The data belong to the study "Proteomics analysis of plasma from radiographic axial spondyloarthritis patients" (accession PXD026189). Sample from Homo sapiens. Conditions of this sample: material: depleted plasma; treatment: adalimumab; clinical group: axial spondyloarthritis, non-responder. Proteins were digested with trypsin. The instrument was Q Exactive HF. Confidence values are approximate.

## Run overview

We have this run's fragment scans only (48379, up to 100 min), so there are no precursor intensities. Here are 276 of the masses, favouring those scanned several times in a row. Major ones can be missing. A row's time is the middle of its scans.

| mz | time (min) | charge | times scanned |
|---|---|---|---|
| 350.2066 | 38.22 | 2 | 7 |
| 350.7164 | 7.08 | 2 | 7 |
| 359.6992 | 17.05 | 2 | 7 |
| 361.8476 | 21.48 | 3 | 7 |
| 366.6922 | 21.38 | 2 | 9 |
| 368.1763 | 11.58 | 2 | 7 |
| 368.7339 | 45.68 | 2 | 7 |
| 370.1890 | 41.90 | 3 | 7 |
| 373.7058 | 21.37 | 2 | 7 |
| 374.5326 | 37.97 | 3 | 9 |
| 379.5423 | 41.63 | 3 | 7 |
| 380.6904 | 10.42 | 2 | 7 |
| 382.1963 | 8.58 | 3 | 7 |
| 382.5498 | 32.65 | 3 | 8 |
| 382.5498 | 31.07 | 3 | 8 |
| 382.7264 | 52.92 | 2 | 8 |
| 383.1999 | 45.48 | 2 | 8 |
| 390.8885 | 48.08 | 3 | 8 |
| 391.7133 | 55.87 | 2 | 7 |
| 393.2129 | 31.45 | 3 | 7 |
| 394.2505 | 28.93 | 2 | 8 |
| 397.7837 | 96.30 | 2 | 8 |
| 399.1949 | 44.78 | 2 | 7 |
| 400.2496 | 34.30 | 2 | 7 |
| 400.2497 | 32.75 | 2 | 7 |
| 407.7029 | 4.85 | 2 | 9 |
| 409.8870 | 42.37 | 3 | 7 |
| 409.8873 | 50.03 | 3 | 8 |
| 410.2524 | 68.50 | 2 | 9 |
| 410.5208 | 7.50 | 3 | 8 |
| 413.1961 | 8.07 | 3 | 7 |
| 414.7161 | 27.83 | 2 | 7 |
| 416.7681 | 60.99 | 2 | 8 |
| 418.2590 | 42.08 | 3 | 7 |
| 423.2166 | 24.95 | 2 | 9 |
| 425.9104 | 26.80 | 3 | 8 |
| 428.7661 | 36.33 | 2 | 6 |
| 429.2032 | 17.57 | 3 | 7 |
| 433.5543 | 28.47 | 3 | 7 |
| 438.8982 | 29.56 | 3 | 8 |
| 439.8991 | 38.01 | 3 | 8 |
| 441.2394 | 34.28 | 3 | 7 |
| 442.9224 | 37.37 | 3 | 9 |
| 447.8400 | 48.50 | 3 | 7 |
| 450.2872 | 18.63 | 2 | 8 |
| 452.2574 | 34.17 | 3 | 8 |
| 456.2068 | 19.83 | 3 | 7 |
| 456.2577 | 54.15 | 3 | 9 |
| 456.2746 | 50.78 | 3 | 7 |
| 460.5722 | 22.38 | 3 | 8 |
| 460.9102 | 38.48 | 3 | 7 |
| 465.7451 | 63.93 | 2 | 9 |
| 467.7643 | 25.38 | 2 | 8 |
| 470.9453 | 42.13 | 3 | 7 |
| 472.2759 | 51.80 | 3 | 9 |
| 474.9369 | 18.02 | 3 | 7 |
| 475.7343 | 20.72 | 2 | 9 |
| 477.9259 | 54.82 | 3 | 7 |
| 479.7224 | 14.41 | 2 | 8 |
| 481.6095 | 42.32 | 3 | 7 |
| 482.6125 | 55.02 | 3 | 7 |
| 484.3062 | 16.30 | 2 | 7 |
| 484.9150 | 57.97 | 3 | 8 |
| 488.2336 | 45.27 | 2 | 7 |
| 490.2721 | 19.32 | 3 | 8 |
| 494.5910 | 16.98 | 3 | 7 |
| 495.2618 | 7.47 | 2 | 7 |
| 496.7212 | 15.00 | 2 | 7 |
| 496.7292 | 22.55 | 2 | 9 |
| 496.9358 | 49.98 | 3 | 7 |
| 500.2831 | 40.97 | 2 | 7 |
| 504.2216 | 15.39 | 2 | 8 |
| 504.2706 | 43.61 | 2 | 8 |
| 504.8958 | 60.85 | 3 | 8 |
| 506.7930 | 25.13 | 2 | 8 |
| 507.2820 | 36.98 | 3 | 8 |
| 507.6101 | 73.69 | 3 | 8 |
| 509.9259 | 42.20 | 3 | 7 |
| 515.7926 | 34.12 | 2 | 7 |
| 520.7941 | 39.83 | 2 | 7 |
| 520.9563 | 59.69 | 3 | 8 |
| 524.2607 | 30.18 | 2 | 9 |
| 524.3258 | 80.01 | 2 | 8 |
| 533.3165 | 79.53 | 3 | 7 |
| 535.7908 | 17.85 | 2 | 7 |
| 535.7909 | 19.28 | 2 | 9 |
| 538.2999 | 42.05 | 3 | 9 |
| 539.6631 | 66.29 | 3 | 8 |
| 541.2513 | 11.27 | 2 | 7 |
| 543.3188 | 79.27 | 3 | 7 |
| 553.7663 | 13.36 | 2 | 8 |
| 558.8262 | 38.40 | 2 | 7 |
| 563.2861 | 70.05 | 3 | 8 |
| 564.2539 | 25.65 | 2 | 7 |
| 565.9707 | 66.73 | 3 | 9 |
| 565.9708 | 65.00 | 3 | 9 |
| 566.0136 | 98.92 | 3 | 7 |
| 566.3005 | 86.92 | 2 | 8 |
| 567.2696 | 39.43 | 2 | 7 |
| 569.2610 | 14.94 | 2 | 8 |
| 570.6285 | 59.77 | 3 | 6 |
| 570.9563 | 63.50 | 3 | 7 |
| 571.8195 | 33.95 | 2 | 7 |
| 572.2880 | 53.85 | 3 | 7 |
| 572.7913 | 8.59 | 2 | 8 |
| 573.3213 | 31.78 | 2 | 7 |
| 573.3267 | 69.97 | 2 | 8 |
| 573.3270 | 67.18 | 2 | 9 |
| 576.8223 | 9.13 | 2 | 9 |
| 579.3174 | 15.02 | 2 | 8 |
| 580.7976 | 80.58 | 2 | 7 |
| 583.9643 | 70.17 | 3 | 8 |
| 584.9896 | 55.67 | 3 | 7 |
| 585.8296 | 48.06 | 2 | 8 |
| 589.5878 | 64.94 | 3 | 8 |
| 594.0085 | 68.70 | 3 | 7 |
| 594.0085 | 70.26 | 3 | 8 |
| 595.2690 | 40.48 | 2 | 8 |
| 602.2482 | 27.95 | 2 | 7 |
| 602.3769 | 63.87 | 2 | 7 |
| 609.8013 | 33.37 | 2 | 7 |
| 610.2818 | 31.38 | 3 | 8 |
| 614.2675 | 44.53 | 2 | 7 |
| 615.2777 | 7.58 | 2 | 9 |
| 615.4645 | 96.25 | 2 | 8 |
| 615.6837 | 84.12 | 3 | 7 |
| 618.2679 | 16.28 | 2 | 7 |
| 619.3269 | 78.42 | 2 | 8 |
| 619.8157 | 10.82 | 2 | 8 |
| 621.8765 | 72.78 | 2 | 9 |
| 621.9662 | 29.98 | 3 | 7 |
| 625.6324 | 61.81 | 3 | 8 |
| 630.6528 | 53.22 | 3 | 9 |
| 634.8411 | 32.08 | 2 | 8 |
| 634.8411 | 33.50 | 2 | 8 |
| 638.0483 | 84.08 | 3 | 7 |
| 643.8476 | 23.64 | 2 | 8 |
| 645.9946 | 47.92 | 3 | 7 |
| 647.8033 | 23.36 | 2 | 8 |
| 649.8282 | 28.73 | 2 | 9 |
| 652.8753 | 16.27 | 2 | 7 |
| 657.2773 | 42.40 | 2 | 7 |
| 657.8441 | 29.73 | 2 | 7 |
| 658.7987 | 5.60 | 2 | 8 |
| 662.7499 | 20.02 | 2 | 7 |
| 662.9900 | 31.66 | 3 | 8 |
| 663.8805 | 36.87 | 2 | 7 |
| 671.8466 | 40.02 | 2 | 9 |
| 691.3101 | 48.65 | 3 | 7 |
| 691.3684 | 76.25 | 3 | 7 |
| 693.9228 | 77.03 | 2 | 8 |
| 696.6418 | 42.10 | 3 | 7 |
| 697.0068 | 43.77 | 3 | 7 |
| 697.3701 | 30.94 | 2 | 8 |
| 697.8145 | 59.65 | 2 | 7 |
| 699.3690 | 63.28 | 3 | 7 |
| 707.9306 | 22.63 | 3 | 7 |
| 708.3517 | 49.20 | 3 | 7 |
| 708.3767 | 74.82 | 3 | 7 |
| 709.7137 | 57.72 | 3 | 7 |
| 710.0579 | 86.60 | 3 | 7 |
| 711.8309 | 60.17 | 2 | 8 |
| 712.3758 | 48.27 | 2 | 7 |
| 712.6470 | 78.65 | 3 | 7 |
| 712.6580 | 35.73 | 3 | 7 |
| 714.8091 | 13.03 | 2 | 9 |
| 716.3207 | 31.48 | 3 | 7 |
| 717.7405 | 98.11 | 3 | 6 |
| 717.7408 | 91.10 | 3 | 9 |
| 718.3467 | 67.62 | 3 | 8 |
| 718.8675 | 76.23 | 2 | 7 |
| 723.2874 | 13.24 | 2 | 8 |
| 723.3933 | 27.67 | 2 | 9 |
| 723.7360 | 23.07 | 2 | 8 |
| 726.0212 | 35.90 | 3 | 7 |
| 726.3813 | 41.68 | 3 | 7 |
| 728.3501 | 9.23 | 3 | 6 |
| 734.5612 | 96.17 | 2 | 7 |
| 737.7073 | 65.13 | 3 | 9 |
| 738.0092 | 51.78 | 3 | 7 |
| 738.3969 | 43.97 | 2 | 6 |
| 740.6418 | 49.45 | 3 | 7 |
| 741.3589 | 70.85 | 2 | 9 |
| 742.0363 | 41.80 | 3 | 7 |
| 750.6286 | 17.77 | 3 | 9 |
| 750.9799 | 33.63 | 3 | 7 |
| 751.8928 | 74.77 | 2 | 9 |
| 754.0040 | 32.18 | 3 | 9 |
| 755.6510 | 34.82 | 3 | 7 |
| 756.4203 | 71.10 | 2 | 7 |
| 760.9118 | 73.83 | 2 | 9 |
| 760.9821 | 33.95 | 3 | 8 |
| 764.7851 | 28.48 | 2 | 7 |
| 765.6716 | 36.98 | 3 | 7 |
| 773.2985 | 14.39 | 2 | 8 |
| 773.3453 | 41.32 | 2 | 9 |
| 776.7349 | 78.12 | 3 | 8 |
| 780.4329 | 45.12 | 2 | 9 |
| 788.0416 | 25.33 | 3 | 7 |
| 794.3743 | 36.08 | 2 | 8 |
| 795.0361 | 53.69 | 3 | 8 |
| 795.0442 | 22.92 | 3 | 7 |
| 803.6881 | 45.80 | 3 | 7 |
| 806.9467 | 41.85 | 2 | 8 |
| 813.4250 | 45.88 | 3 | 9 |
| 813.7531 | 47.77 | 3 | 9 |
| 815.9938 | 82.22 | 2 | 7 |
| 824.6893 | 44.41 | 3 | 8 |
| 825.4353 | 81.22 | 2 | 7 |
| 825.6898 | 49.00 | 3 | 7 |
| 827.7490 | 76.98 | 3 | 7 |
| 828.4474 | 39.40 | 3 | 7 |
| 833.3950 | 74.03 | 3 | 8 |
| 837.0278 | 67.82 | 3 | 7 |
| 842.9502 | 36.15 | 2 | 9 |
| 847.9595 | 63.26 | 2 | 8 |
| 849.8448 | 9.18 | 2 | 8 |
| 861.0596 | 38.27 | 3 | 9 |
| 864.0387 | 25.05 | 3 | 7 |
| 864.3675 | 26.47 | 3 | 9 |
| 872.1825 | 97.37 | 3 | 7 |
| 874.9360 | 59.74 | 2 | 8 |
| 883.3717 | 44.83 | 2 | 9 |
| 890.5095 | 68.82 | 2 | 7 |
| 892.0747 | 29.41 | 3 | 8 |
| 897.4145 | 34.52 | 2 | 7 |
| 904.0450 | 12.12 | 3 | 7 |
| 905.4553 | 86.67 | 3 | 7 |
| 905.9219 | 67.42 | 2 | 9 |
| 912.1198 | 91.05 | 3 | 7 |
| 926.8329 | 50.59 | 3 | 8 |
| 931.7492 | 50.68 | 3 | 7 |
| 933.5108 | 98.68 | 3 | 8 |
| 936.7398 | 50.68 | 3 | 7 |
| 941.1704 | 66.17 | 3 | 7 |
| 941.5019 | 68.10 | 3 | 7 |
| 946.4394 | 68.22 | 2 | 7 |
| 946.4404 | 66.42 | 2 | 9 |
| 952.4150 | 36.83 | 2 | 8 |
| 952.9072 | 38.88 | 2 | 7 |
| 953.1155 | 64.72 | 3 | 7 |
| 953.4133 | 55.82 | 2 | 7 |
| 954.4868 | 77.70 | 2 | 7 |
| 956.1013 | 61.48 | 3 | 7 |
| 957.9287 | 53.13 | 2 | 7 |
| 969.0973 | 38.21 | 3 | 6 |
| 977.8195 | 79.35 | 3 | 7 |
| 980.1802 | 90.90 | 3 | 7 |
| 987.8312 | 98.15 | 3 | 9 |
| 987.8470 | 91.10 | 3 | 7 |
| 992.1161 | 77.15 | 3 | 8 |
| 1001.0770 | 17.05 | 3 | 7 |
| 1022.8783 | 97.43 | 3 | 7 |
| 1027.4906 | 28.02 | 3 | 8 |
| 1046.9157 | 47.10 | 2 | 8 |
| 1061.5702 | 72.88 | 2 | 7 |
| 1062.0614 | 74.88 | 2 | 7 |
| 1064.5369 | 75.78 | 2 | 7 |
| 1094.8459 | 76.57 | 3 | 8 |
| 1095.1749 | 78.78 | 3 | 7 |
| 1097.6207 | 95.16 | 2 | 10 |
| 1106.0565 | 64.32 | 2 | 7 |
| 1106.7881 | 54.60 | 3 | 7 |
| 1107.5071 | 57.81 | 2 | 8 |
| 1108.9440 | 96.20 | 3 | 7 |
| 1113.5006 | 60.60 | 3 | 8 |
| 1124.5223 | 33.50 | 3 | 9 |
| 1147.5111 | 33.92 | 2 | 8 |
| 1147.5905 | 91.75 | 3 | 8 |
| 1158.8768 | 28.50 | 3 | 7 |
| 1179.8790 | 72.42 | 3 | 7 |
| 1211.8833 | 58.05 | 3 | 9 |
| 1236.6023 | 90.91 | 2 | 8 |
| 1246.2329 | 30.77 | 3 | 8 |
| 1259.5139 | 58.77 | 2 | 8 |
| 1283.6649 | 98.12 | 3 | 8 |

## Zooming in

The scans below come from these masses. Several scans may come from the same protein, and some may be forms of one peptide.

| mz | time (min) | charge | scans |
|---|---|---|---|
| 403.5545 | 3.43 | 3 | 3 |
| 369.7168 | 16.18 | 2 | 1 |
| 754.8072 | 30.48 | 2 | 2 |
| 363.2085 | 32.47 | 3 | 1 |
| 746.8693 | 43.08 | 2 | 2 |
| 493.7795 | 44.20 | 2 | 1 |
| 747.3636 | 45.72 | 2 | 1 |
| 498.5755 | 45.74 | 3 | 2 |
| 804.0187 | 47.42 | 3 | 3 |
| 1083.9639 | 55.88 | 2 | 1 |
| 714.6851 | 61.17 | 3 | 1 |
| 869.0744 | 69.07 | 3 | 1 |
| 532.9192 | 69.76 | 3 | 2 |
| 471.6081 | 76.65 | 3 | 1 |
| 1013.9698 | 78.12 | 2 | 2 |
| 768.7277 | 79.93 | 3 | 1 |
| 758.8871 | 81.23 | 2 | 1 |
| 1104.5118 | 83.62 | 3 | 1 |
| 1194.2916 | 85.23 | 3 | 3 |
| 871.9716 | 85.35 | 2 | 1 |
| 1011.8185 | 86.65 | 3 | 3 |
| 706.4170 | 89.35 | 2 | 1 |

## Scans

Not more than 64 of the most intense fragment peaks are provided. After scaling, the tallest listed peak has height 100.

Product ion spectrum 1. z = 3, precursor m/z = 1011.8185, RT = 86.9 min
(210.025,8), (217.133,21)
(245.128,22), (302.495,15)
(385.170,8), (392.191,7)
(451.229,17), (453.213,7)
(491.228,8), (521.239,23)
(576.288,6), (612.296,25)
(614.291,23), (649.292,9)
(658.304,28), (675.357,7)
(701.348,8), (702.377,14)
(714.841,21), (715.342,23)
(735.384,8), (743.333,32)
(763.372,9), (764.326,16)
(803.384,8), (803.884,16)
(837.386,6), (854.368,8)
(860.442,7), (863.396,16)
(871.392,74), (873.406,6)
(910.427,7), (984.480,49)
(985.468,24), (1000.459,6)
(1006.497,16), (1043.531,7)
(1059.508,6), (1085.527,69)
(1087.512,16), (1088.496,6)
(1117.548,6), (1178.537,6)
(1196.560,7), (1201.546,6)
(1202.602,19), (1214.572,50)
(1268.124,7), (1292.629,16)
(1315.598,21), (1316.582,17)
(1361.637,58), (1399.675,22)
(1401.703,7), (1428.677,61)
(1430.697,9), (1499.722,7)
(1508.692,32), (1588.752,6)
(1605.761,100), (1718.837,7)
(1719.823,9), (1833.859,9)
Interpreted peaks: y3 451.229, y4 614.291, y5 743.333, y6 871.392, y7 984.480, y8 1085.527, y9 1214.572, y10 1361.637, y11 1508.692, y12 1605.761, y12++ 803.384, y13 1718.837, y14 1833.859, b4 521.239, b5 649.292, b6 764.326, b7 863.396, b8 1000.459, b11 1315.598, b11++ 658.304, b12 1428.677, b12++ 714.841, b13++ 763.372, b15++ 910.427, y6-NH3 854.368, y9-H2O 1196.560, y12-NH3 1588.752, b20-H2O++ 1201.546, int(PF-CO) 217.133, int(PF) 245.128, int(HSIN[+0.9840]) 453.213, b12++ isotope 715.342
Top hit: YDKNQDVHSIN[+0.9840]LPFFETLQEYFER
Estimated probability: 75%
Protein: Apolipoprotein B-100 (APOB, P04114), if the peptide is right

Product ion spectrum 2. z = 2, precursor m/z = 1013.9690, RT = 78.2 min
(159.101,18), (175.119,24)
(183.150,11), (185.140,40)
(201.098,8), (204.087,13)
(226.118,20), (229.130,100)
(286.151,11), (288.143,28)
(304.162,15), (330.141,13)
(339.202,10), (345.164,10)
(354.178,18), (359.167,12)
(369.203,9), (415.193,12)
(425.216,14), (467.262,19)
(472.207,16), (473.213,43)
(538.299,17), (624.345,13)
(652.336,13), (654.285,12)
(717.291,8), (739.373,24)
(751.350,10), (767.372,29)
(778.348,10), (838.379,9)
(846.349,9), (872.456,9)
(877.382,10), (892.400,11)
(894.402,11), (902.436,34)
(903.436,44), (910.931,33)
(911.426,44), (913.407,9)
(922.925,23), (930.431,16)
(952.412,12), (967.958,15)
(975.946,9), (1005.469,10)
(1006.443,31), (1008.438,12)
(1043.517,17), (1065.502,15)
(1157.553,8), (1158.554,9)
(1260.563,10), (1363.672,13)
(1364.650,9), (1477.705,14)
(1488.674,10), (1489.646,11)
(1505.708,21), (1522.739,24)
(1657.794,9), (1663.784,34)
Interpreted peaks: none made
Top hit: no reliable match

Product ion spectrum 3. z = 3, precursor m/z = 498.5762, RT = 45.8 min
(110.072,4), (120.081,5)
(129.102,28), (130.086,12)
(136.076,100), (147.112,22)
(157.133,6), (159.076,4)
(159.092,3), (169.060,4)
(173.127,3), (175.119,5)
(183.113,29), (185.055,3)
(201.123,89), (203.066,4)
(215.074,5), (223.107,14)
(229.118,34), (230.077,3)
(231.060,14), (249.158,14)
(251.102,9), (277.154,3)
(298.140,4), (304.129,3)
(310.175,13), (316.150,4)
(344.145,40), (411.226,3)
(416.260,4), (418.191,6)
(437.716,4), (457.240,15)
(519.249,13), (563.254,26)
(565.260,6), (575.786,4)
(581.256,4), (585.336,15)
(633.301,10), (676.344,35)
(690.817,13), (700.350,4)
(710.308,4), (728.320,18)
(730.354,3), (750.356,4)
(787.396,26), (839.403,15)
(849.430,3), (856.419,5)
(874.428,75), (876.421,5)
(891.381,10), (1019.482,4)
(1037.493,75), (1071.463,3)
Interpreted peaks: y1 147.112, y2 310.175, y3 457.240, y4 585.336, y6 787.396, y7 874.428, y7++ 437.716, y9++ 575.786, y10++ 633.301, y11++ 690.817, b2 229.118, b3 344.145, b9++ 519.249, y1-H2O 129.102, y1-NH3 130.086, y7-H2O 856.419, b8-H2O 891.381, a2 201.123, a3 316.150, int(SD-H2O) 185.055, int(SD) 203.066, int(YS-CO) 223.107, int(DN[+0.9840]) 231.060, int(IY-CO) 249.158, int(YS) 251.102, int(IY) 277.154, int(SSDK) 418.191, imm. F 120.081, imm. Y 136.076
Top hit: LDN[+0.9840]IYSSDKFYK
Estimated probability: 99%
Protein: Apolipoprotein B-100 (APOB, P04114)

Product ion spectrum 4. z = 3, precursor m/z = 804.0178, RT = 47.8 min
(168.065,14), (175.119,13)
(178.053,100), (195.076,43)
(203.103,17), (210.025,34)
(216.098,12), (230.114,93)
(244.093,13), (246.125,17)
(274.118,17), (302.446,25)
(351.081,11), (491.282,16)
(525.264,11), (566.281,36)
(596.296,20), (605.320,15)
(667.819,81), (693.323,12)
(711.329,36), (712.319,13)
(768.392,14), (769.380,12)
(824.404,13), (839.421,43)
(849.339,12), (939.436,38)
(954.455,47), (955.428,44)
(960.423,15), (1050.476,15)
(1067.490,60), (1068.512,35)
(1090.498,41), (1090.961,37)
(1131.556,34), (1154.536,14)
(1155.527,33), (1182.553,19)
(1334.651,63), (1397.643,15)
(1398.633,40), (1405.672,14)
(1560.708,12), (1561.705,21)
Interpreted peaks: y4 491.282, y5 605.320, y6 768.392, y7 839.421, y8 954.455, y10 1182.553, y12 1398.633, y13 1561.705, y16++ 960.423, y18++ 1090.961, b2 230.114, b7 849.339, y9-H2O++ 525.264
Top hit: TQFNN[+0.9840]NEYSQ[+0.9840]DLDAYNTKDK
Estimated probability: 45%
Next best: TQFNNN[+0.9840]EYSQ[+0.9840]DLDAYNTKDK, probability 30%; TQFN[+0.9840]NNEYSQ[+0.9840]DLDAYNTKDK, probability 20%
The fragments leave the site open.
Protein: Apolipoprotein B-100 (APOB, P04114)

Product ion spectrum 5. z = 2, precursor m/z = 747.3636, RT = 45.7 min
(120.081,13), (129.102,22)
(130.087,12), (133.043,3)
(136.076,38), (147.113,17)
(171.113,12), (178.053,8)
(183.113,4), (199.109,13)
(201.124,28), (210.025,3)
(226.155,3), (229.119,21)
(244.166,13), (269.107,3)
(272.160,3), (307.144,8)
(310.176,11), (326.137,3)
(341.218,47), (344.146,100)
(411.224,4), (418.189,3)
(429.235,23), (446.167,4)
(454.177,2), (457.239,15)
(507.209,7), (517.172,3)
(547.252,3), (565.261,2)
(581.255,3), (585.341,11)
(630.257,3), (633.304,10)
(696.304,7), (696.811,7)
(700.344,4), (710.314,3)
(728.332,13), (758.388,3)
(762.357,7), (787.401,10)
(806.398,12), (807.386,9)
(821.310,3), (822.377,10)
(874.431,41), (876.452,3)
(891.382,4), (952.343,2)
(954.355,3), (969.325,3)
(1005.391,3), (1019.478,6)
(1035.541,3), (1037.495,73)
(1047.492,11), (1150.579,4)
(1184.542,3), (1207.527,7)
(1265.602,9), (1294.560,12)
The same neutral mass as scan 3, in a different charge state and at about the same time. The peaks in common include scan 3's b3, y1, y2, y3, y4, y6, y7 and y10++.
Interpreted peaks: y1 147.113, y2 310.176, y3 457.239, y4 585.341, y6 787.401, y7 874.431, y9 1150.579, y10 1265.602, y10++ 633.304, b2 229.119, b3 344.146, b10 1184.542, y1-H2O 129.102, y1-NH3 130.087, b3-H2O 326.137, b8-H2O 891.382, b9-H2O 1019.478, a2 201.124, int(DN[+0.9840]IY) 507.209, imm. F 120.081, imm. Y 136.076
Top hit: LDN[+0.9840]IYSSDKFYK
Estimated probability: 99%
Protein: Apolipoprotein B-100 (APOB, P04114)

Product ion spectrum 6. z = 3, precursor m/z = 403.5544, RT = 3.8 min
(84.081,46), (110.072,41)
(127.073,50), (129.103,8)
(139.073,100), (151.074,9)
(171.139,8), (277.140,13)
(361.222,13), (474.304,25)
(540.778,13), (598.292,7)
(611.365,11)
Interpreted peaks: y3 361.222, y4 474.304, y5 611.365, y10++ 540.778, b6 598.292, imm. K-NH3 84.081, imm. H 110.072
Top hit: KGSTSHHLVSR
Estimated probability: 90%
Protein: Apolipoprotein B-100 (APOB, P04114)

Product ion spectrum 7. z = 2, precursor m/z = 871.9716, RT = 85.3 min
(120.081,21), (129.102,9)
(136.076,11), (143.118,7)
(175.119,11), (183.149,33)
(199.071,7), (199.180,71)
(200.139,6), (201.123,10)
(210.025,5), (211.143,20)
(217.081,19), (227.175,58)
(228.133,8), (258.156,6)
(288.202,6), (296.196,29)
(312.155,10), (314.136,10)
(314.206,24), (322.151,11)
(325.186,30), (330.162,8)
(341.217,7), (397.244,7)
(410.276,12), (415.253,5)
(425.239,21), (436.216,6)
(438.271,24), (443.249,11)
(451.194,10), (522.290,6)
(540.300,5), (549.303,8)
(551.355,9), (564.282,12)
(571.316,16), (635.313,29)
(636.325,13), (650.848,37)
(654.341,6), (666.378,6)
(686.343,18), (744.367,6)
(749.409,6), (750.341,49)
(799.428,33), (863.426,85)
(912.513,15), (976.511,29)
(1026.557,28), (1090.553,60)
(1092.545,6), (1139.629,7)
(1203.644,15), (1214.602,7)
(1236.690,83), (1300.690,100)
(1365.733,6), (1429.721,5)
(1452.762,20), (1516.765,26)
Interpreted peaks: y1 175.119, y2 322.151, y3 451.194, y4 564.282, y5 635.313, y6 750.341, y7 863.426, y8 976.511, y9 1090.553, y10 1203.644, y11 1300.690, y11++ 650.848, y12 1429.721, y13 1516.765, b2 227.175, b3 314.206, b4 443.249, b5 540.300, y2-CH4SO 258.156, y5-CH4SO 571.316, y6-CH4SO 686.343, y7-CH4SO 799.428, y8-CH4SO 912.513, y9-CH4SO 1026.557, y11-CH4SO 1236.690, y12-CH4SO 1365.733, y13-CH4SO 1452.762, b3-H2O 296.196, b4-H2O 425.239, b5-H2O 522.290, b7-H2O 749.409, a2 199.180, a4 415.253, int(PI-CO) 183.149, int(SE-H2O) 199.071, int(IN-CO) 200.139, int(LS) 201.123, int(PI) 211.143, int(SE) 217.081, int(IN) 228.133, int(LSE-H2O) 312.155, int(SEP) 314.136, int(PIN) 325.186, int(LSE) 330.162, int(INI) 341.217, int(PINI) 438.271, int(PINII) 551.355, int(PINIID) 666.378
Top hit: LLSEPINIIDALEM[+15.9949]R
Estimated probability: 99%
Protein: Apolipoprotein B-100 (APOB, P04114)

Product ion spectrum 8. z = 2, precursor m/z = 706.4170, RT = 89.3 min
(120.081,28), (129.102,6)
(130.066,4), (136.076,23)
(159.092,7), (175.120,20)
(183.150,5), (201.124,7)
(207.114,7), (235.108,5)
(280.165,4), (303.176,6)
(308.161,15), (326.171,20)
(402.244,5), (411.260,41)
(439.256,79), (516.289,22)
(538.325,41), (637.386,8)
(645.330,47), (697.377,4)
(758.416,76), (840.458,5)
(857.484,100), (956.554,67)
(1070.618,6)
Interpreted peaks: y1 175.120, y2 303.176, y3 402.244, y4 516.289, y5 645.330, y6 758.416, y7 857.484, y8 956.554, y7-NH3 840.458, b3-NH3 326.171, b4-NH3 439.256, b5-NH3 538.325, b6-NH3 637.386
Top hit: QTIIVVLENVQR
Estimated probability: 99%
Protein: Apolipoprotein B-100 (APOB, P04114)

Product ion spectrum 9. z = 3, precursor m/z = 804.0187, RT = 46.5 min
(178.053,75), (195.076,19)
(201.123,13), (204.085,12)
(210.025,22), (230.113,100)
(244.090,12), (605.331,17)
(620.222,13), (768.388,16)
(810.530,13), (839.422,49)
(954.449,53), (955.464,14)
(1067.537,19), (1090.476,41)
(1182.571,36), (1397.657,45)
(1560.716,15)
Interpreted peaks: y5 605.331, y6 768.388, y7 839.422, y8 954.449, y9 1067.537, y10 1182.571, y12 1397.657, y13 1560.716, y18++ 1090.476, b2 230.113
Top hit: TQFN[+0.9840]NNEYSQDLDAYNTKDK as its M+1 isotope
Estimated probability: 50%
Next best: TQFNN[+0.9840]NEYSQDLDAYNTKDK as its M+1 isotope, probability 35%
Protein: Apolipoprotein B-100 (APOB, P04114)

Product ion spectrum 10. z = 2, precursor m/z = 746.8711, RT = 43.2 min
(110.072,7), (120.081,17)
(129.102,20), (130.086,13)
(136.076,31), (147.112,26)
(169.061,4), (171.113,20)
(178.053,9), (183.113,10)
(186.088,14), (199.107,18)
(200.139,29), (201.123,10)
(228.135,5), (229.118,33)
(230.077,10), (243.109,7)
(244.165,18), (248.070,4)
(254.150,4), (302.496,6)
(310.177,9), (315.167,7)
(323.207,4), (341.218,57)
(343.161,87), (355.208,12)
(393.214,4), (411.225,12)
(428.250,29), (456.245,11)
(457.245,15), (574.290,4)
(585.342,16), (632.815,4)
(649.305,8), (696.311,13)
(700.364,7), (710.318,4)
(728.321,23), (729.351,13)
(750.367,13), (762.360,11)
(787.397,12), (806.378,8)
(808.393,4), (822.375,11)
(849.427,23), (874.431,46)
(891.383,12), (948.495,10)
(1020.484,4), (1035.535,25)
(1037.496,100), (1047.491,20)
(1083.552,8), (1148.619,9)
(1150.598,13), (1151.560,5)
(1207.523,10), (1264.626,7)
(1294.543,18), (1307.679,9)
Compared with scan 3, the neutral mass is about 0.98 Da lighter. The peaks in common include scan 3's b2, y1, y2, y3, y4, y6 and y7. Moved by the same mass, divided by the ion's charge: that scan's b3 to 343.161, y10++ to 632.815.
Interpreted peaks: y1 147.112, y2 310.177, y3 457.245, y4 585.342, y5 700.364, y6 787.397, y7 874.431, y8 1037.496, y10 1264.626, y10++ 632.815, b2 229.118, b3 343.161, b4 456.245, y1-H2O 129.102, y1-NH3 130.086, b8-NH3 891.383, a2 201.123, a3 315.167, a4 428.250, int(NI-CO) 200.139, int(NI) 228.135, int(DN) 230.077, imm. F 120.081, imm. Y 136.076
Top hit: LDNIYSSDKFYK
Estimated probability: 99%
Protein: Apolipoprotein B-100 (APOB, P04114)
Likely co-fragmented peptide: TPSC[+57.0215]GDIC[+57.0215]NFPPK (2+, m/z 746.83): b2 199.107, y2 244.165, y3 341.218, y6 762.360, y9 1047.491, y10 1207.523

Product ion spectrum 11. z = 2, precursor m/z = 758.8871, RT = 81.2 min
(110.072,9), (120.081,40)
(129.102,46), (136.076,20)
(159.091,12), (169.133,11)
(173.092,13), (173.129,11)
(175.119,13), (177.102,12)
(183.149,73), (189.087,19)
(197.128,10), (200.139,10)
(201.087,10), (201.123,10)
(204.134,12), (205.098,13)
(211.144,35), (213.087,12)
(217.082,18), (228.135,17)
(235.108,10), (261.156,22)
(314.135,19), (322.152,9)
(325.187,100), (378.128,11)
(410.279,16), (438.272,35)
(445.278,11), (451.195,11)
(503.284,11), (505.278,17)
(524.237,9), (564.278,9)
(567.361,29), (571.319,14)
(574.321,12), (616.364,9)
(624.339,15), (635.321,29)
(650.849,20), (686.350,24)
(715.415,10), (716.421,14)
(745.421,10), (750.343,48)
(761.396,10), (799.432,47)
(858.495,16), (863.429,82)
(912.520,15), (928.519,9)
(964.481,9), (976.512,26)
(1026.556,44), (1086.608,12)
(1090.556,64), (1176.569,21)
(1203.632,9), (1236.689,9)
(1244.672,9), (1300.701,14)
Relative to scan 7, the neutral mass is about 226.17 Da lighter. Recurring here: that scan's y5, y6, y7, y8, y9, y10, y11 and y11++. Moved by the same mass: that scan's b4 to 217.082 (b2 here), b5 to 314.135 (b3 here).
Interpreted peaks: y1 175.119, y2 322.152, y3 451.195, y4 564.278, y5 635.321, y6 750.343, y7 863.429, y8 976.512, y9 1090.556, y10 1203.632, y11 1300.701, y11++ 650.849, b2 217.082, b3 314.135, y5-CH4SO 571.319, y6-CH4SO 686.350, y7-CH4SO 799.432, y8-CH4SO 912.520, y9-CH4SO 1026.556, y11-CH4SO 1236.689, b5-NH3 524.237, a2 189.087, int(PIN) 325.187, int(PINI) 438.272
Top hit: SEPINIIDALEM[+15.9949]R
Estimated probability: 99%
Protein: Apolipoprotein B-100 (APOB, P04114)

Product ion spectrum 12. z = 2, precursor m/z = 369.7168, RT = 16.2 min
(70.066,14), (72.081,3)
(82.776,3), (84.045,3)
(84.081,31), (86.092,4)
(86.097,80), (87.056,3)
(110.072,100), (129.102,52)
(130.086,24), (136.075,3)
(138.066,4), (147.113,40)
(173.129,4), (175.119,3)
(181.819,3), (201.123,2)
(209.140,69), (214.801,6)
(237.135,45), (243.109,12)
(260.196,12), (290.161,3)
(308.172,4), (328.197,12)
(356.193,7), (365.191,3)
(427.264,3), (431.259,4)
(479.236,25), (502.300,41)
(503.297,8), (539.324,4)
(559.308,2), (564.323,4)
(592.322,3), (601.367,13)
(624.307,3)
Interpreted peaks: y1 147.113, y2 260.196, y4 431.259, y5 502.300, y6 601.367, b2 237.135, b3 308.172, b4 365.191, b5 479.236, b6 592.322, y1-H2O 129.102, y1-NH3 130.086, b3-H2O 290.161, a2 209.140, a6 564.323, int(AGN) 243.109, int(AGNL) 356.193, imm. V 72.081, imm. K-NH3 84.081, imm. L/I 86.097, imm. N 87.056, imm. H 110.072
Top hit: HVAGNLK
Estimated probability: 99%
Protein: Apolipoprotein B-100 (APOB, P04114)

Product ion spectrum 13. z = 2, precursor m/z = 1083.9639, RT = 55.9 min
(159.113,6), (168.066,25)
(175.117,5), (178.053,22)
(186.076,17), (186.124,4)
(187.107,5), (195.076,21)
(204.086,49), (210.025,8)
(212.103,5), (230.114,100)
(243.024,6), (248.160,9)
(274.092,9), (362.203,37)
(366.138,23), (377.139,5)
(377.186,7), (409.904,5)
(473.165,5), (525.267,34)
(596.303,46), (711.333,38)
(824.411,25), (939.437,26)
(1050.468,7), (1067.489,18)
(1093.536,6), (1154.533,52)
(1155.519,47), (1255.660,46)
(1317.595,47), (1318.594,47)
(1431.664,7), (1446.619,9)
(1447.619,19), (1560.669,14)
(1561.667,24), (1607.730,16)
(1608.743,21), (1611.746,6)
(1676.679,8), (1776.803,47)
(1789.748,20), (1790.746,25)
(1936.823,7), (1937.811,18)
Interpreted peaks: y2 248.160, y3 362.203, y4 525.267, y5 596.303, y6 711.333, y7 824.411, y8 939.437, y9 1067.489, y10 1154.533, y11 1317.595, y12 1446.619, y13 1561.667, y14 1676.679, y15 1790.746, y16 1937.811, b2 230.114, b3 377.186, y9-NH3 1050.468, b2-H2O 212.103, y11 isotope 1318.594
Top hit: TQFNN[+0.9840]N[+0.9840]EYSQDLDAYNTK
Estimated probability: 35%
Next best: TQFNNN[+0.9840]EYSQDLDAYNTK as its M+1 isotope, probability 25%; TQFNN[+0.9840]NEYSQDLDAYNTK as its M+1 isotope, probability 10%; TQFN[+0.9840]NN[+0.9840]EYSQDLDAYNTK, probability 10%
Protein: Apolipoprotein B-100 (APOB, P04114)

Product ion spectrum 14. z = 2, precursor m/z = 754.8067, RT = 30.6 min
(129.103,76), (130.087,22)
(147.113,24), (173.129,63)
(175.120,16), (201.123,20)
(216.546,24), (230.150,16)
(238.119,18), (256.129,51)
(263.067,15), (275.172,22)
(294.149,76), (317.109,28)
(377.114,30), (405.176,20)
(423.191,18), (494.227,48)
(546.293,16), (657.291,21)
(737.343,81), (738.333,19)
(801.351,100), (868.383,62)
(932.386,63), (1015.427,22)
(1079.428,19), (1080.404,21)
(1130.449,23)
Interpreted peaks: y1 147.113, y2 294.149, y3 423.191, y4 494.227, y5 657.291, y7 801.351, y8 932.386, y9 1079.428, b2 201.123, y1-H2O 129.103, y1-NH3 130.087, y2-CH4SO 230.150, y3-H2O 405.176, y7-CH4SO 737.343, y8-CH4SO 868.383, y9-CH4SO 1015.427, y10-CH4SO 1130.449, a2 173.129, int(DM[+15.9949]) 263.067, int(SND) 317.109, int(NDM[+15.9949]) 377.114
Top hit: LSNDM[+15.9949]MGSYAEM[+15.9949]K
Estimated probability: 98%
Protein: Apolipoprotein B-100 (APOB, P04114)

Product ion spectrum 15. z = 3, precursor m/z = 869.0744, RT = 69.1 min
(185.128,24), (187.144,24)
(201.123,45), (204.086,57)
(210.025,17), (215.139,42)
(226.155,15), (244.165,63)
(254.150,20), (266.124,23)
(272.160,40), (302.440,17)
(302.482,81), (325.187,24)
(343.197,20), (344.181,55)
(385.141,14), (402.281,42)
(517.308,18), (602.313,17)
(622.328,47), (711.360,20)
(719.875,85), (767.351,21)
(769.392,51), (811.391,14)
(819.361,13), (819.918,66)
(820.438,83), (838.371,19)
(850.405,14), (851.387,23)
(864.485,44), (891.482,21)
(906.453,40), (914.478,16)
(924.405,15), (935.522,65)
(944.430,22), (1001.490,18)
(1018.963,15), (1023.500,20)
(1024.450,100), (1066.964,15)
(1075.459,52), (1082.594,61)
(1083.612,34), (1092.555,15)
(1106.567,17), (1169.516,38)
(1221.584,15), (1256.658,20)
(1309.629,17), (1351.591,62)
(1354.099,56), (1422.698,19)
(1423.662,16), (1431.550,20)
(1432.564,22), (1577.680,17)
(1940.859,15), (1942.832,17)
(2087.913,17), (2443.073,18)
Interpreted peaks: y5 622.328, y6 769.392, y7 906.453, y9 1106.567, y10 1221.584, y16++ 944.430, y18++ 1075.459, b2 185.128, b3 272.160, b4 343.197, b3-H2O 254.150, b4-H2O 325.187, a3 244.165
Top hit: LASAIDM[+15.9949]STNYNSDSLHFSNVFR
Estimated probability: 99%
Protein: Apolipoprotein B-100 (APOB, P04114)

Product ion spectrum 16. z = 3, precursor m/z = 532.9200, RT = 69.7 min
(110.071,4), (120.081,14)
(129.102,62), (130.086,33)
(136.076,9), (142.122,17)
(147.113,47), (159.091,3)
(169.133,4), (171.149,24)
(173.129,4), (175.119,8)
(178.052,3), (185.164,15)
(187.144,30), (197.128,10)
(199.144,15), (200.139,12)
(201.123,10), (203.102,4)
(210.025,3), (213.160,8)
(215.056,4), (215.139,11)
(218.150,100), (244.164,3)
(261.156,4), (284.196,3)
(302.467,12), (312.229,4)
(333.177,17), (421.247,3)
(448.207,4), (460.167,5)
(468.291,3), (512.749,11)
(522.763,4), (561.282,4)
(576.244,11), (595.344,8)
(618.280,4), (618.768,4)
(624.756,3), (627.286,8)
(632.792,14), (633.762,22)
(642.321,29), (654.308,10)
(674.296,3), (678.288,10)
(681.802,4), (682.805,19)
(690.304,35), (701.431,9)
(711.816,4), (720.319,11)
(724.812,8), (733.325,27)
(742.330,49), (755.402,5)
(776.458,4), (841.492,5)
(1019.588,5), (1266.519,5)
Interpreted peaks: y1 147.113, y2 218.150, y3 333.177, y4 448.207, y5 561.282, y11++ 627.286, y13++ 742.330, b2 215.139, y1-H2O 129.102, y1-NH3 130.086, y2-H2O 200.139, y2-NH3 201.123, y11-H2O++ 618.280, y11-NH3++ 618.768, y12-H2O++ 682.805, y13-H2O++ 733.325, b2-H2O 197.128, a2 187.144
Top hit: ITENDIQIALDDAK and a calcium ion in place of two protons (+37.947 Da), position not fixed by the fragments
Estimated probability: 90%
Protein: Apolipoprotein B-100 (APOB, P04114)

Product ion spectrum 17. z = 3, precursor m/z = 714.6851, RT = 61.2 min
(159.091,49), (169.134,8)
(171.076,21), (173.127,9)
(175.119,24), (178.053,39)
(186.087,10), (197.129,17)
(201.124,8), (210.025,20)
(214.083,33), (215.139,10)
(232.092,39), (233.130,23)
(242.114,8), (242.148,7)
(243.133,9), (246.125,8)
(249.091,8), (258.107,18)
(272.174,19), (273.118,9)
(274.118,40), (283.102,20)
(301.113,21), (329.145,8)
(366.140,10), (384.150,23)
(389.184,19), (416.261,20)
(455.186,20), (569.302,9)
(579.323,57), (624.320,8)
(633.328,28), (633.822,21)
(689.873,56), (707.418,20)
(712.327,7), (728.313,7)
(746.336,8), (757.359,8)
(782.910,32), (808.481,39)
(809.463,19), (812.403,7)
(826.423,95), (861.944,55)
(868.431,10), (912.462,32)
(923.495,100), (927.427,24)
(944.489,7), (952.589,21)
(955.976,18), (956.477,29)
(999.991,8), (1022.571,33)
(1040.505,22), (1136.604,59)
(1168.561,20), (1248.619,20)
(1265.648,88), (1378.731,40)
Interpreted peaks: y1 175.119, y3 416.261, y4 579.323, y5 707.418, y7 923.495, y8 1022.571, y9 1136.604, y10 1265.648, y10++ 633.328, y11 1378.731, y11++ 689.873, y12++ 782.910, y13++ 826.423, y14++ 861.944, y15++ 912.462, y16++ 955.976, b3 232.092, y10-NH3 1248.619, y10-H2O++ 624.320, b3-H2O 214.083, b4-H2O 301.113, int(IQ[+0.9840]-CO) 215.139, int(QI) 242.148, int(IQ[+0.9840]) 243.133, int(SW-CO) 246.125, int(SW) 274.118, int(NVD) 329.145, imm. W 159.091, y16++ isotope 956.477
Top hit: SGSSTASWIQ[+0.9840]NVDTKYQIR
Estimated probability: 90%
Next best: SGSSTASWIQN[+0.9840]VDTKYQIR, probability 5%
The fragments leave the site open.
Protein: Apolipoprotein B-100 (APOB, P04114)

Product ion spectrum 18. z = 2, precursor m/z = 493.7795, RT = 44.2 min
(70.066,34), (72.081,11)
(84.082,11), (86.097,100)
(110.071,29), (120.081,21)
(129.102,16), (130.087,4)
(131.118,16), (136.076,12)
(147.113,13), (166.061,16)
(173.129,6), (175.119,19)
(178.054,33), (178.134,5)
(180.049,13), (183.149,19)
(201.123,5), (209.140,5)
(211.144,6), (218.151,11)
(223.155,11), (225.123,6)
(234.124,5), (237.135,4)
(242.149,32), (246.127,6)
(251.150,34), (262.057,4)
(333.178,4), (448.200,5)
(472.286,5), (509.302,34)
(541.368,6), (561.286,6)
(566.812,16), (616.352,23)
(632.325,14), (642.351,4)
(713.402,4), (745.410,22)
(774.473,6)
Against scan 16, the neutral mass is about 610.19 Da lighter. Shared peaks include that scan's y1, y2, y3, y4 and y5.
Interpreted peaks: y1 147.113, y2 218.151, y3 333.178, y4 448.200, y5 561.286, y6 632.325, y7 745.410, b2 242.149, y1-H2O 129.102, y1-NH3 130.087, y2-NH3 201.123, b2-NH3 225.123, imm. K-NH3 84.082, imm. L/I 86.097
Top hit: IQIALDDAK
Estimated probability: 99%
Protein: Apolipoprotein B-100 (APOB, P04114)

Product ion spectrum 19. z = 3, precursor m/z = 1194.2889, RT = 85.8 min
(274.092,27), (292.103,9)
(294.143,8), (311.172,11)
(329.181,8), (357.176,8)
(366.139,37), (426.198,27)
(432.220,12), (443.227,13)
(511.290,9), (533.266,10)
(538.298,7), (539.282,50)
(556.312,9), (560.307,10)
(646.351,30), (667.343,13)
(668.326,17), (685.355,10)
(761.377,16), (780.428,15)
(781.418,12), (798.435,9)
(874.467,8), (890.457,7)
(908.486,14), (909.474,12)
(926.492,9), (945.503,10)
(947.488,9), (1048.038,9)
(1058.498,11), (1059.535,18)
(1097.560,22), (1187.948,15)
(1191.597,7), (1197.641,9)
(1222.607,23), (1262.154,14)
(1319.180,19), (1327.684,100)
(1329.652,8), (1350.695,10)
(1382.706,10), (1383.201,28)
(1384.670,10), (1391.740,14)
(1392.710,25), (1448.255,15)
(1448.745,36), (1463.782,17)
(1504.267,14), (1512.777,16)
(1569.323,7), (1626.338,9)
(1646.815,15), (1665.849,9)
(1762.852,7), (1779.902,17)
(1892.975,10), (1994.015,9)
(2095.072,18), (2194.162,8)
Interpreted peaks: y4 432.220, y5 533.266, y6 646.351, y7 761.377, y8 874.467, y9 945.503, y10 1059.535, y11 1222.607, y12 1350.695, y13 1463.782, y15 1665.849, y16 1779.902, y16++ 890.457, y17 1892.975, y18 1994.015, y19 2095.072, y19++ 1048.038, y20 2194.162, y20++ 1097.560, y22++ 1197.641, y24++ 1327.684, y26++ 1448.745, y27++ 1512.777, y28++ 1569.323, y29++ 1626.338, b3 329.181, b4 443.227, b5 556.312, b8 926.492, y16-NH3 1762.852, y24-NH3++ 1319.180, y25-H2O++ 1383.201, y27-NH3++ 1504.267, b3-H2O 311.172, b4-NH3 426.198, b5-H2O 538.298, b5-NH3 539.282, b6-NH3 667.343, b7-NH3 780.428, b8-H2O 908.486, b8-NH3 909.474, p-H2O+++ 1187.948, int(PYSLV) 560.307
Top hit: QTVNLQLQ[+0.9840]PYSLVTTLNSDLKYNALDLTNNGK as its M+1 isotope
Estimated probability: 90%
Protein: Apolipoprotein B-100 (APOB, P04114)

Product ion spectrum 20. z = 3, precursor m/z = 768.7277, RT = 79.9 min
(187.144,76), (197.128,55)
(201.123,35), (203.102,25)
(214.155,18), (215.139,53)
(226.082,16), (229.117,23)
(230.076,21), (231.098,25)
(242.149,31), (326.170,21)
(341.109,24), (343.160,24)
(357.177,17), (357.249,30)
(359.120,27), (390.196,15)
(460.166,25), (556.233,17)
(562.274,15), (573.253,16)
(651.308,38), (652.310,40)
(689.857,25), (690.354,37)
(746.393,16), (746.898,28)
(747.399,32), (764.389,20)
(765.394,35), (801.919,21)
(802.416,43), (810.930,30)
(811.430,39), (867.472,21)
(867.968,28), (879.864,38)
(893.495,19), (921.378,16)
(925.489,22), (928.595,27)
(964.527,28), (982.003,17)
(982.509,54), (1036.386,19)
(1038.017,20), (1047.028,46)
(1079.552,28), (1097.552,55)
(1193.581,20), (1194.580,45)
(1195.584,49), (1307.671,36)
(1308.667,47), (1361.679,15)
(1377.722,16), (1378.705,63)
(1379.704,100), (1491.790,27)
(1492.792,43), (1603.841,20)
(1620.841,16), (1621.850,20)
Interpreted peaks: y3 390.196, y5 651.308, y6 764.389, y10 1193.581, y12 1377.722, b2 215.139, b5 573.253, b19++ 1079.552, y6-H2O 746.393, b2-H2O 197.128, b3-H2O 326.170, b5-NH3 556.233, a2 187.144
Top hit: ITENDIQIALDDAKINFNEK
Estimated probability: 90%
Protein: Apolipoprotein B-100 (APOB, P04114)

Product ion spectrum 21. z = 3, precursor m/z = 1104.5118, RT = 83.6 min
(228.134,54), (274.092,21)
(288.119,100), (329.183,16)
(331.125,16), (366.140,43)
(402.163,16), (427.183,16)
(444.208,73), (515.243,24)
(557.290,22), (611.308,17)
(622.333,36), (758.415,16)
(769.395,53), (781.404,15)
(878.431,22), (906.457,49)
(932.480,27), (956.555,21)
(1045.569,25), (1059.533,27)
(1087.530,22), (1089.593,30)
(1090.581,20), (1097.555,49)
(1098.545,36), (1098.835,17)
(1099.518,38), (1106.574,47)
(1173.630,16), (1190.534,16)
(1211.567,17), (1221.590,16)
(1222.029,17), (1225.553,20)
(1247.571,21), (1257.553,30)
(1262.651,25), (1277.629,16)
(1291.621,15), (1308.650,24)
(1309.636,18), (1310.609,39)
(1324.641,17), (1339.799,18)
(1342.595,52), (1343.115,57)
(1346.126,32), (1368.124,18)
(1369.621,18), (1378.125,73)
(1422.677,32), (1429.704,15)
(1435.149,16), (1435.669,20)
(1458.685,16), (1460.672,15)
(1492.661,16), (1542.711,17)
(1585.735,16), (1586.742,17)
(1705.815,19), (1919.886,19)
Relative to scan 15, the neutral mass is about 706.31 Da heavier. Shared peaks include that scan's y5, y6, y7, y9 and y10.
Interpreted peaks: y5 622.333, y6 769.395, y7 906.457, y9 1106.574, y10 1221.590, y10++ 611.308, y11 1308.650, y12 1422.677, y13 1585.735, y21++ 1222.029, y22++ 1257.553, y24++ 1342.595, y25++ 1378.125, y28++ 1542.711, b2 228.134, b3 329.183, b4 444.208, b5 557.290, b13 1277.629, y11-NH3 1291.621, y22-CH4SO++ 1225.553, y24-CH4SO++ 1310.609, y25-CH4SO++ 1346.126, y25-NH3++ 1369.621, b4-NH3 427.183, b8-NH3 781.404, p-NH3+++ 1098.835, int(NTD) 331.125, y13 isotope 1586.742
Top hit: LNTDIAGLASAIDM[+15.9949]STNYNSDSLHFSNVFR + a sodium ion in place of a proton (+21.982 Da) (site open)
Estimated probability: 90%
Protein: Apolipoprotein B-100 (APOB, P04114)

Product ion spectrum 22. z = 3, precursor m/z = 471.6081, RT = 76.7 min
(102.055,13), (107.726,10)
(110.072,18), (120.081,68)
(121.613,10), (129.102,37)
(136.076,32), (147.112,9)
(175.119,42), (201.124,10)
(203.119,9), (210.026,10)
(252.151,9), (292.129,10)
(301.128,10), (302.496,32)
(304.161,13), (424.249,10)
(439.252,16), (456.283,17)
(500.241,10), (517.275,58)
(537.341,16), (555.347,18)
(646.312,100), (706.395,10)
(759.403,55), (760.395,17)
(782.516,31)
Compared with scan 8, this peptide measures about 0.98 Da heavier. Shared peaks include scan 8's y1. Moved by the same mass: that scan's y2 to 304.161, y4 to 517.275, y5 to 646.312, y6 to 759.403.
Interpreted peaks: y1 175.119, y2 304.161, y4 517.275, y5 646.312, y6 759.403, b4 456.283, b5 555.347, y4-NH3 500.241, b4-NH3 439.252, b5-H2O 537.341, imm. E 102.055
Top hit: QTIIVVLENVQ[+0.9840]R
Estimated probability: 98%
Protein: Apolipoprotein B-100 (APOB, P04114)

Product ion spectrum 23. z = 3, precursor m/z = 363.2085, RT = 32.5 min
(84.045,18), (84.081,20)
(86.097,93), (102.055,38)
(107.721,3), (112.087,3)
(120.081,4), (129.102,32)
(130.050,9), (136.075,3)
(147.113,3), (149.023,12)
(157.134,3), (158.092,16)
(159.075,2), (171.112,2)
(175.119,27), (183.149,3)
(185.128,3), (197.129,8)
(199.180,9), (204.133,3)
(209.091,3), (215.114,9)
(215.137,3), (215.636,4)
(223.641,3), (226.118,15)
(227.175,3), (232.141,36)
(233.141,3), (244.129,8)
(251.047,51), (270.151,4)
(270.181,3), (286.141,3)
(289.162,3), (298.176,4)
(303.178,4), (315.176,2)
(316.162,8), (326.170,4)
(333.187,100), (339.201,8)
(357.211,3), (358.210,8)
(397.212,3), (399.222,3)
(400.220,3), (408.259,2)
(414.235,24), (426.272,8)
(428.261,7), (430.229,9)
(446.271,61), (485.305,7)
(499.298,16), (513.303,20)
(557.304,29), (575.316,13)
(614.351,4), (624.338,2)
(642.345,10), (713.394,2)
Interpreted peaks: y1 175.119, y2 232.141, y3 333.187, y4 446.271, y4++ 223.641, y5 575.316, b2 244.129, b3 357.211, b4 414.235, b5 513.303, b6 642.345, y1-NH3 158.092, y2-NH3 215.114, y3-H2O 315.176, y3-NH3 316.162, y4-H2O 428.261, y5-H2O 557.304, y7-H2O 713.394, b2-H2O 226.118, b3-H2O 339.201, b4-NH3 397.212, b6-H2O 624.338, a5 485.305, a6 614.351, int(TG) 159.075, int(IG) 171.112, int(LT-H2O) 197.129, int(LT) 215.137, int(IGV) 270.181, int(GVE) 286.141, int(IGVE) 399.222, imm. E-H2O 84.045, imm. K-NH3 84.081, imm. L/I 86.097, imm. E 102.055, imm. R-NH3 112.087
Top hit: DKIGVELTGR
Estimated probability: 99%
Protein: Apolipoprotein B-100 (APOB, P04114)

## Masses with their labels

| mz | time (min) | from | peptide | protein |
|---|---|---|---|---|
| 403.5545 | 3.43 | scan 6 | KGSTSHHLVSR | APOB |
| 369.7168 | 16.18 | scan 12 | HVAGNLK | APOB |
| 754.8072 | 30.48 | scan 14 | LSNDM[+15.9949]MGSYAEM[+15.9949]K | APOB |
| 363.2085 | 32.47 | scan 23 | DKIGVELTGR | APOB |
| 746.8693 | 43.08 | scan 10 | LDNIYSSDKFYK | APOB |
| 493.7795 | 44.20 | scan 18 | IQIALDDAK | APOB |
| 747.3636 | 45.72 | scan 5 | LDN[+0.9840]IYSSDKFYK | APOB |
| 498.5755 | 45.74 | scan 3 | LDN[+0.9840]IYSSDKFYK | APOB |
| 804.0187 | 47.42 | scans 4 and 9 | TQFN[+0.9840]NNEYSQDLDAYNTKDK as its M+1 isotope (uncertain) | APOB |
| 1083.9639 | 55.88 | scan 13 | TQFNN[+0.9840]N[+0.9840]EYSQDLDAYNTK (modification uncertain) | APOB |
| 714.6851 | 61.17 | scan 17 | SGSSTASWIQ[+0.9840]NVDTKYQIR (site uncertain) | APOB |
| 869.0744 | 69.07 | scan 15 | LASAIDM[+15.9949]STNYNSDSLHFSNVFR | APOB |
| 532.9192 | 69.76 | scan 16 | ITENDIQIALDDAK and a calcium ion in place of two protons (+37.947 Da), position not fixed by the fragments | APOB |
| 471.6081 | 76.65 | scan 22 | QTIIVVLENVQ[+0.9840]R | APOB |
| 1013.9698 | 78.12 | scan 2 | no label | - |
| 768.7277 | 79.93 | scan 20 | ITENDIQIALDDAKINFNEK | APOB |
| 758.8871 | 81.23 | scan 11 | SEPINIIDALEM[+15.9949]R | APOB |
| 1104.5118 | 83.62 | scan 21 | LNTDIAGLASAIDM[+15.9949]STNYNSDSLHFSNVFR + a sodium ion in place of a proton (+21.982 Da) (site open) | APOB |
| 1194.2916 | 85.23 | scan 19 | QTVNLQLQ[+0.9840]PYSLVTTLNSDLKYNALDLTNNGK as its M+1 isotope | APOB |
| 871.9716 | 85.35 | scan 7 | LLSEPINIIDALEM[+15.9949]R | APOB |
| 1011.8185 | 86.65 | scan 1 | YDKNQDVHSIN[+0.9840]LPFFETLQEYFER (uncertain) | APOB, if the peptide is right |
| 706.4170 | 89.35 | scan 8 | QTIIVVLENVQR | APOB |

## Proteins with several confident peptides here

- Scans 3, 4, 5, 6, 7, 8, 9, 10, 11, 12, 13, 14, 15, 16, 17, 18, 19, 20, 21, 22 and 23: 17 peptides of Apolipoprotein B-100 (APOB, P04114). These scans cover residues 1738-1750, 1770-1813, 1822-1828, 1868-1897, 1947-1957, 1985-2012, 2029-2043, 2086-2097, 2151-2170 and 2241-2259 of its 4563 residues. Scan 1 may belong here too.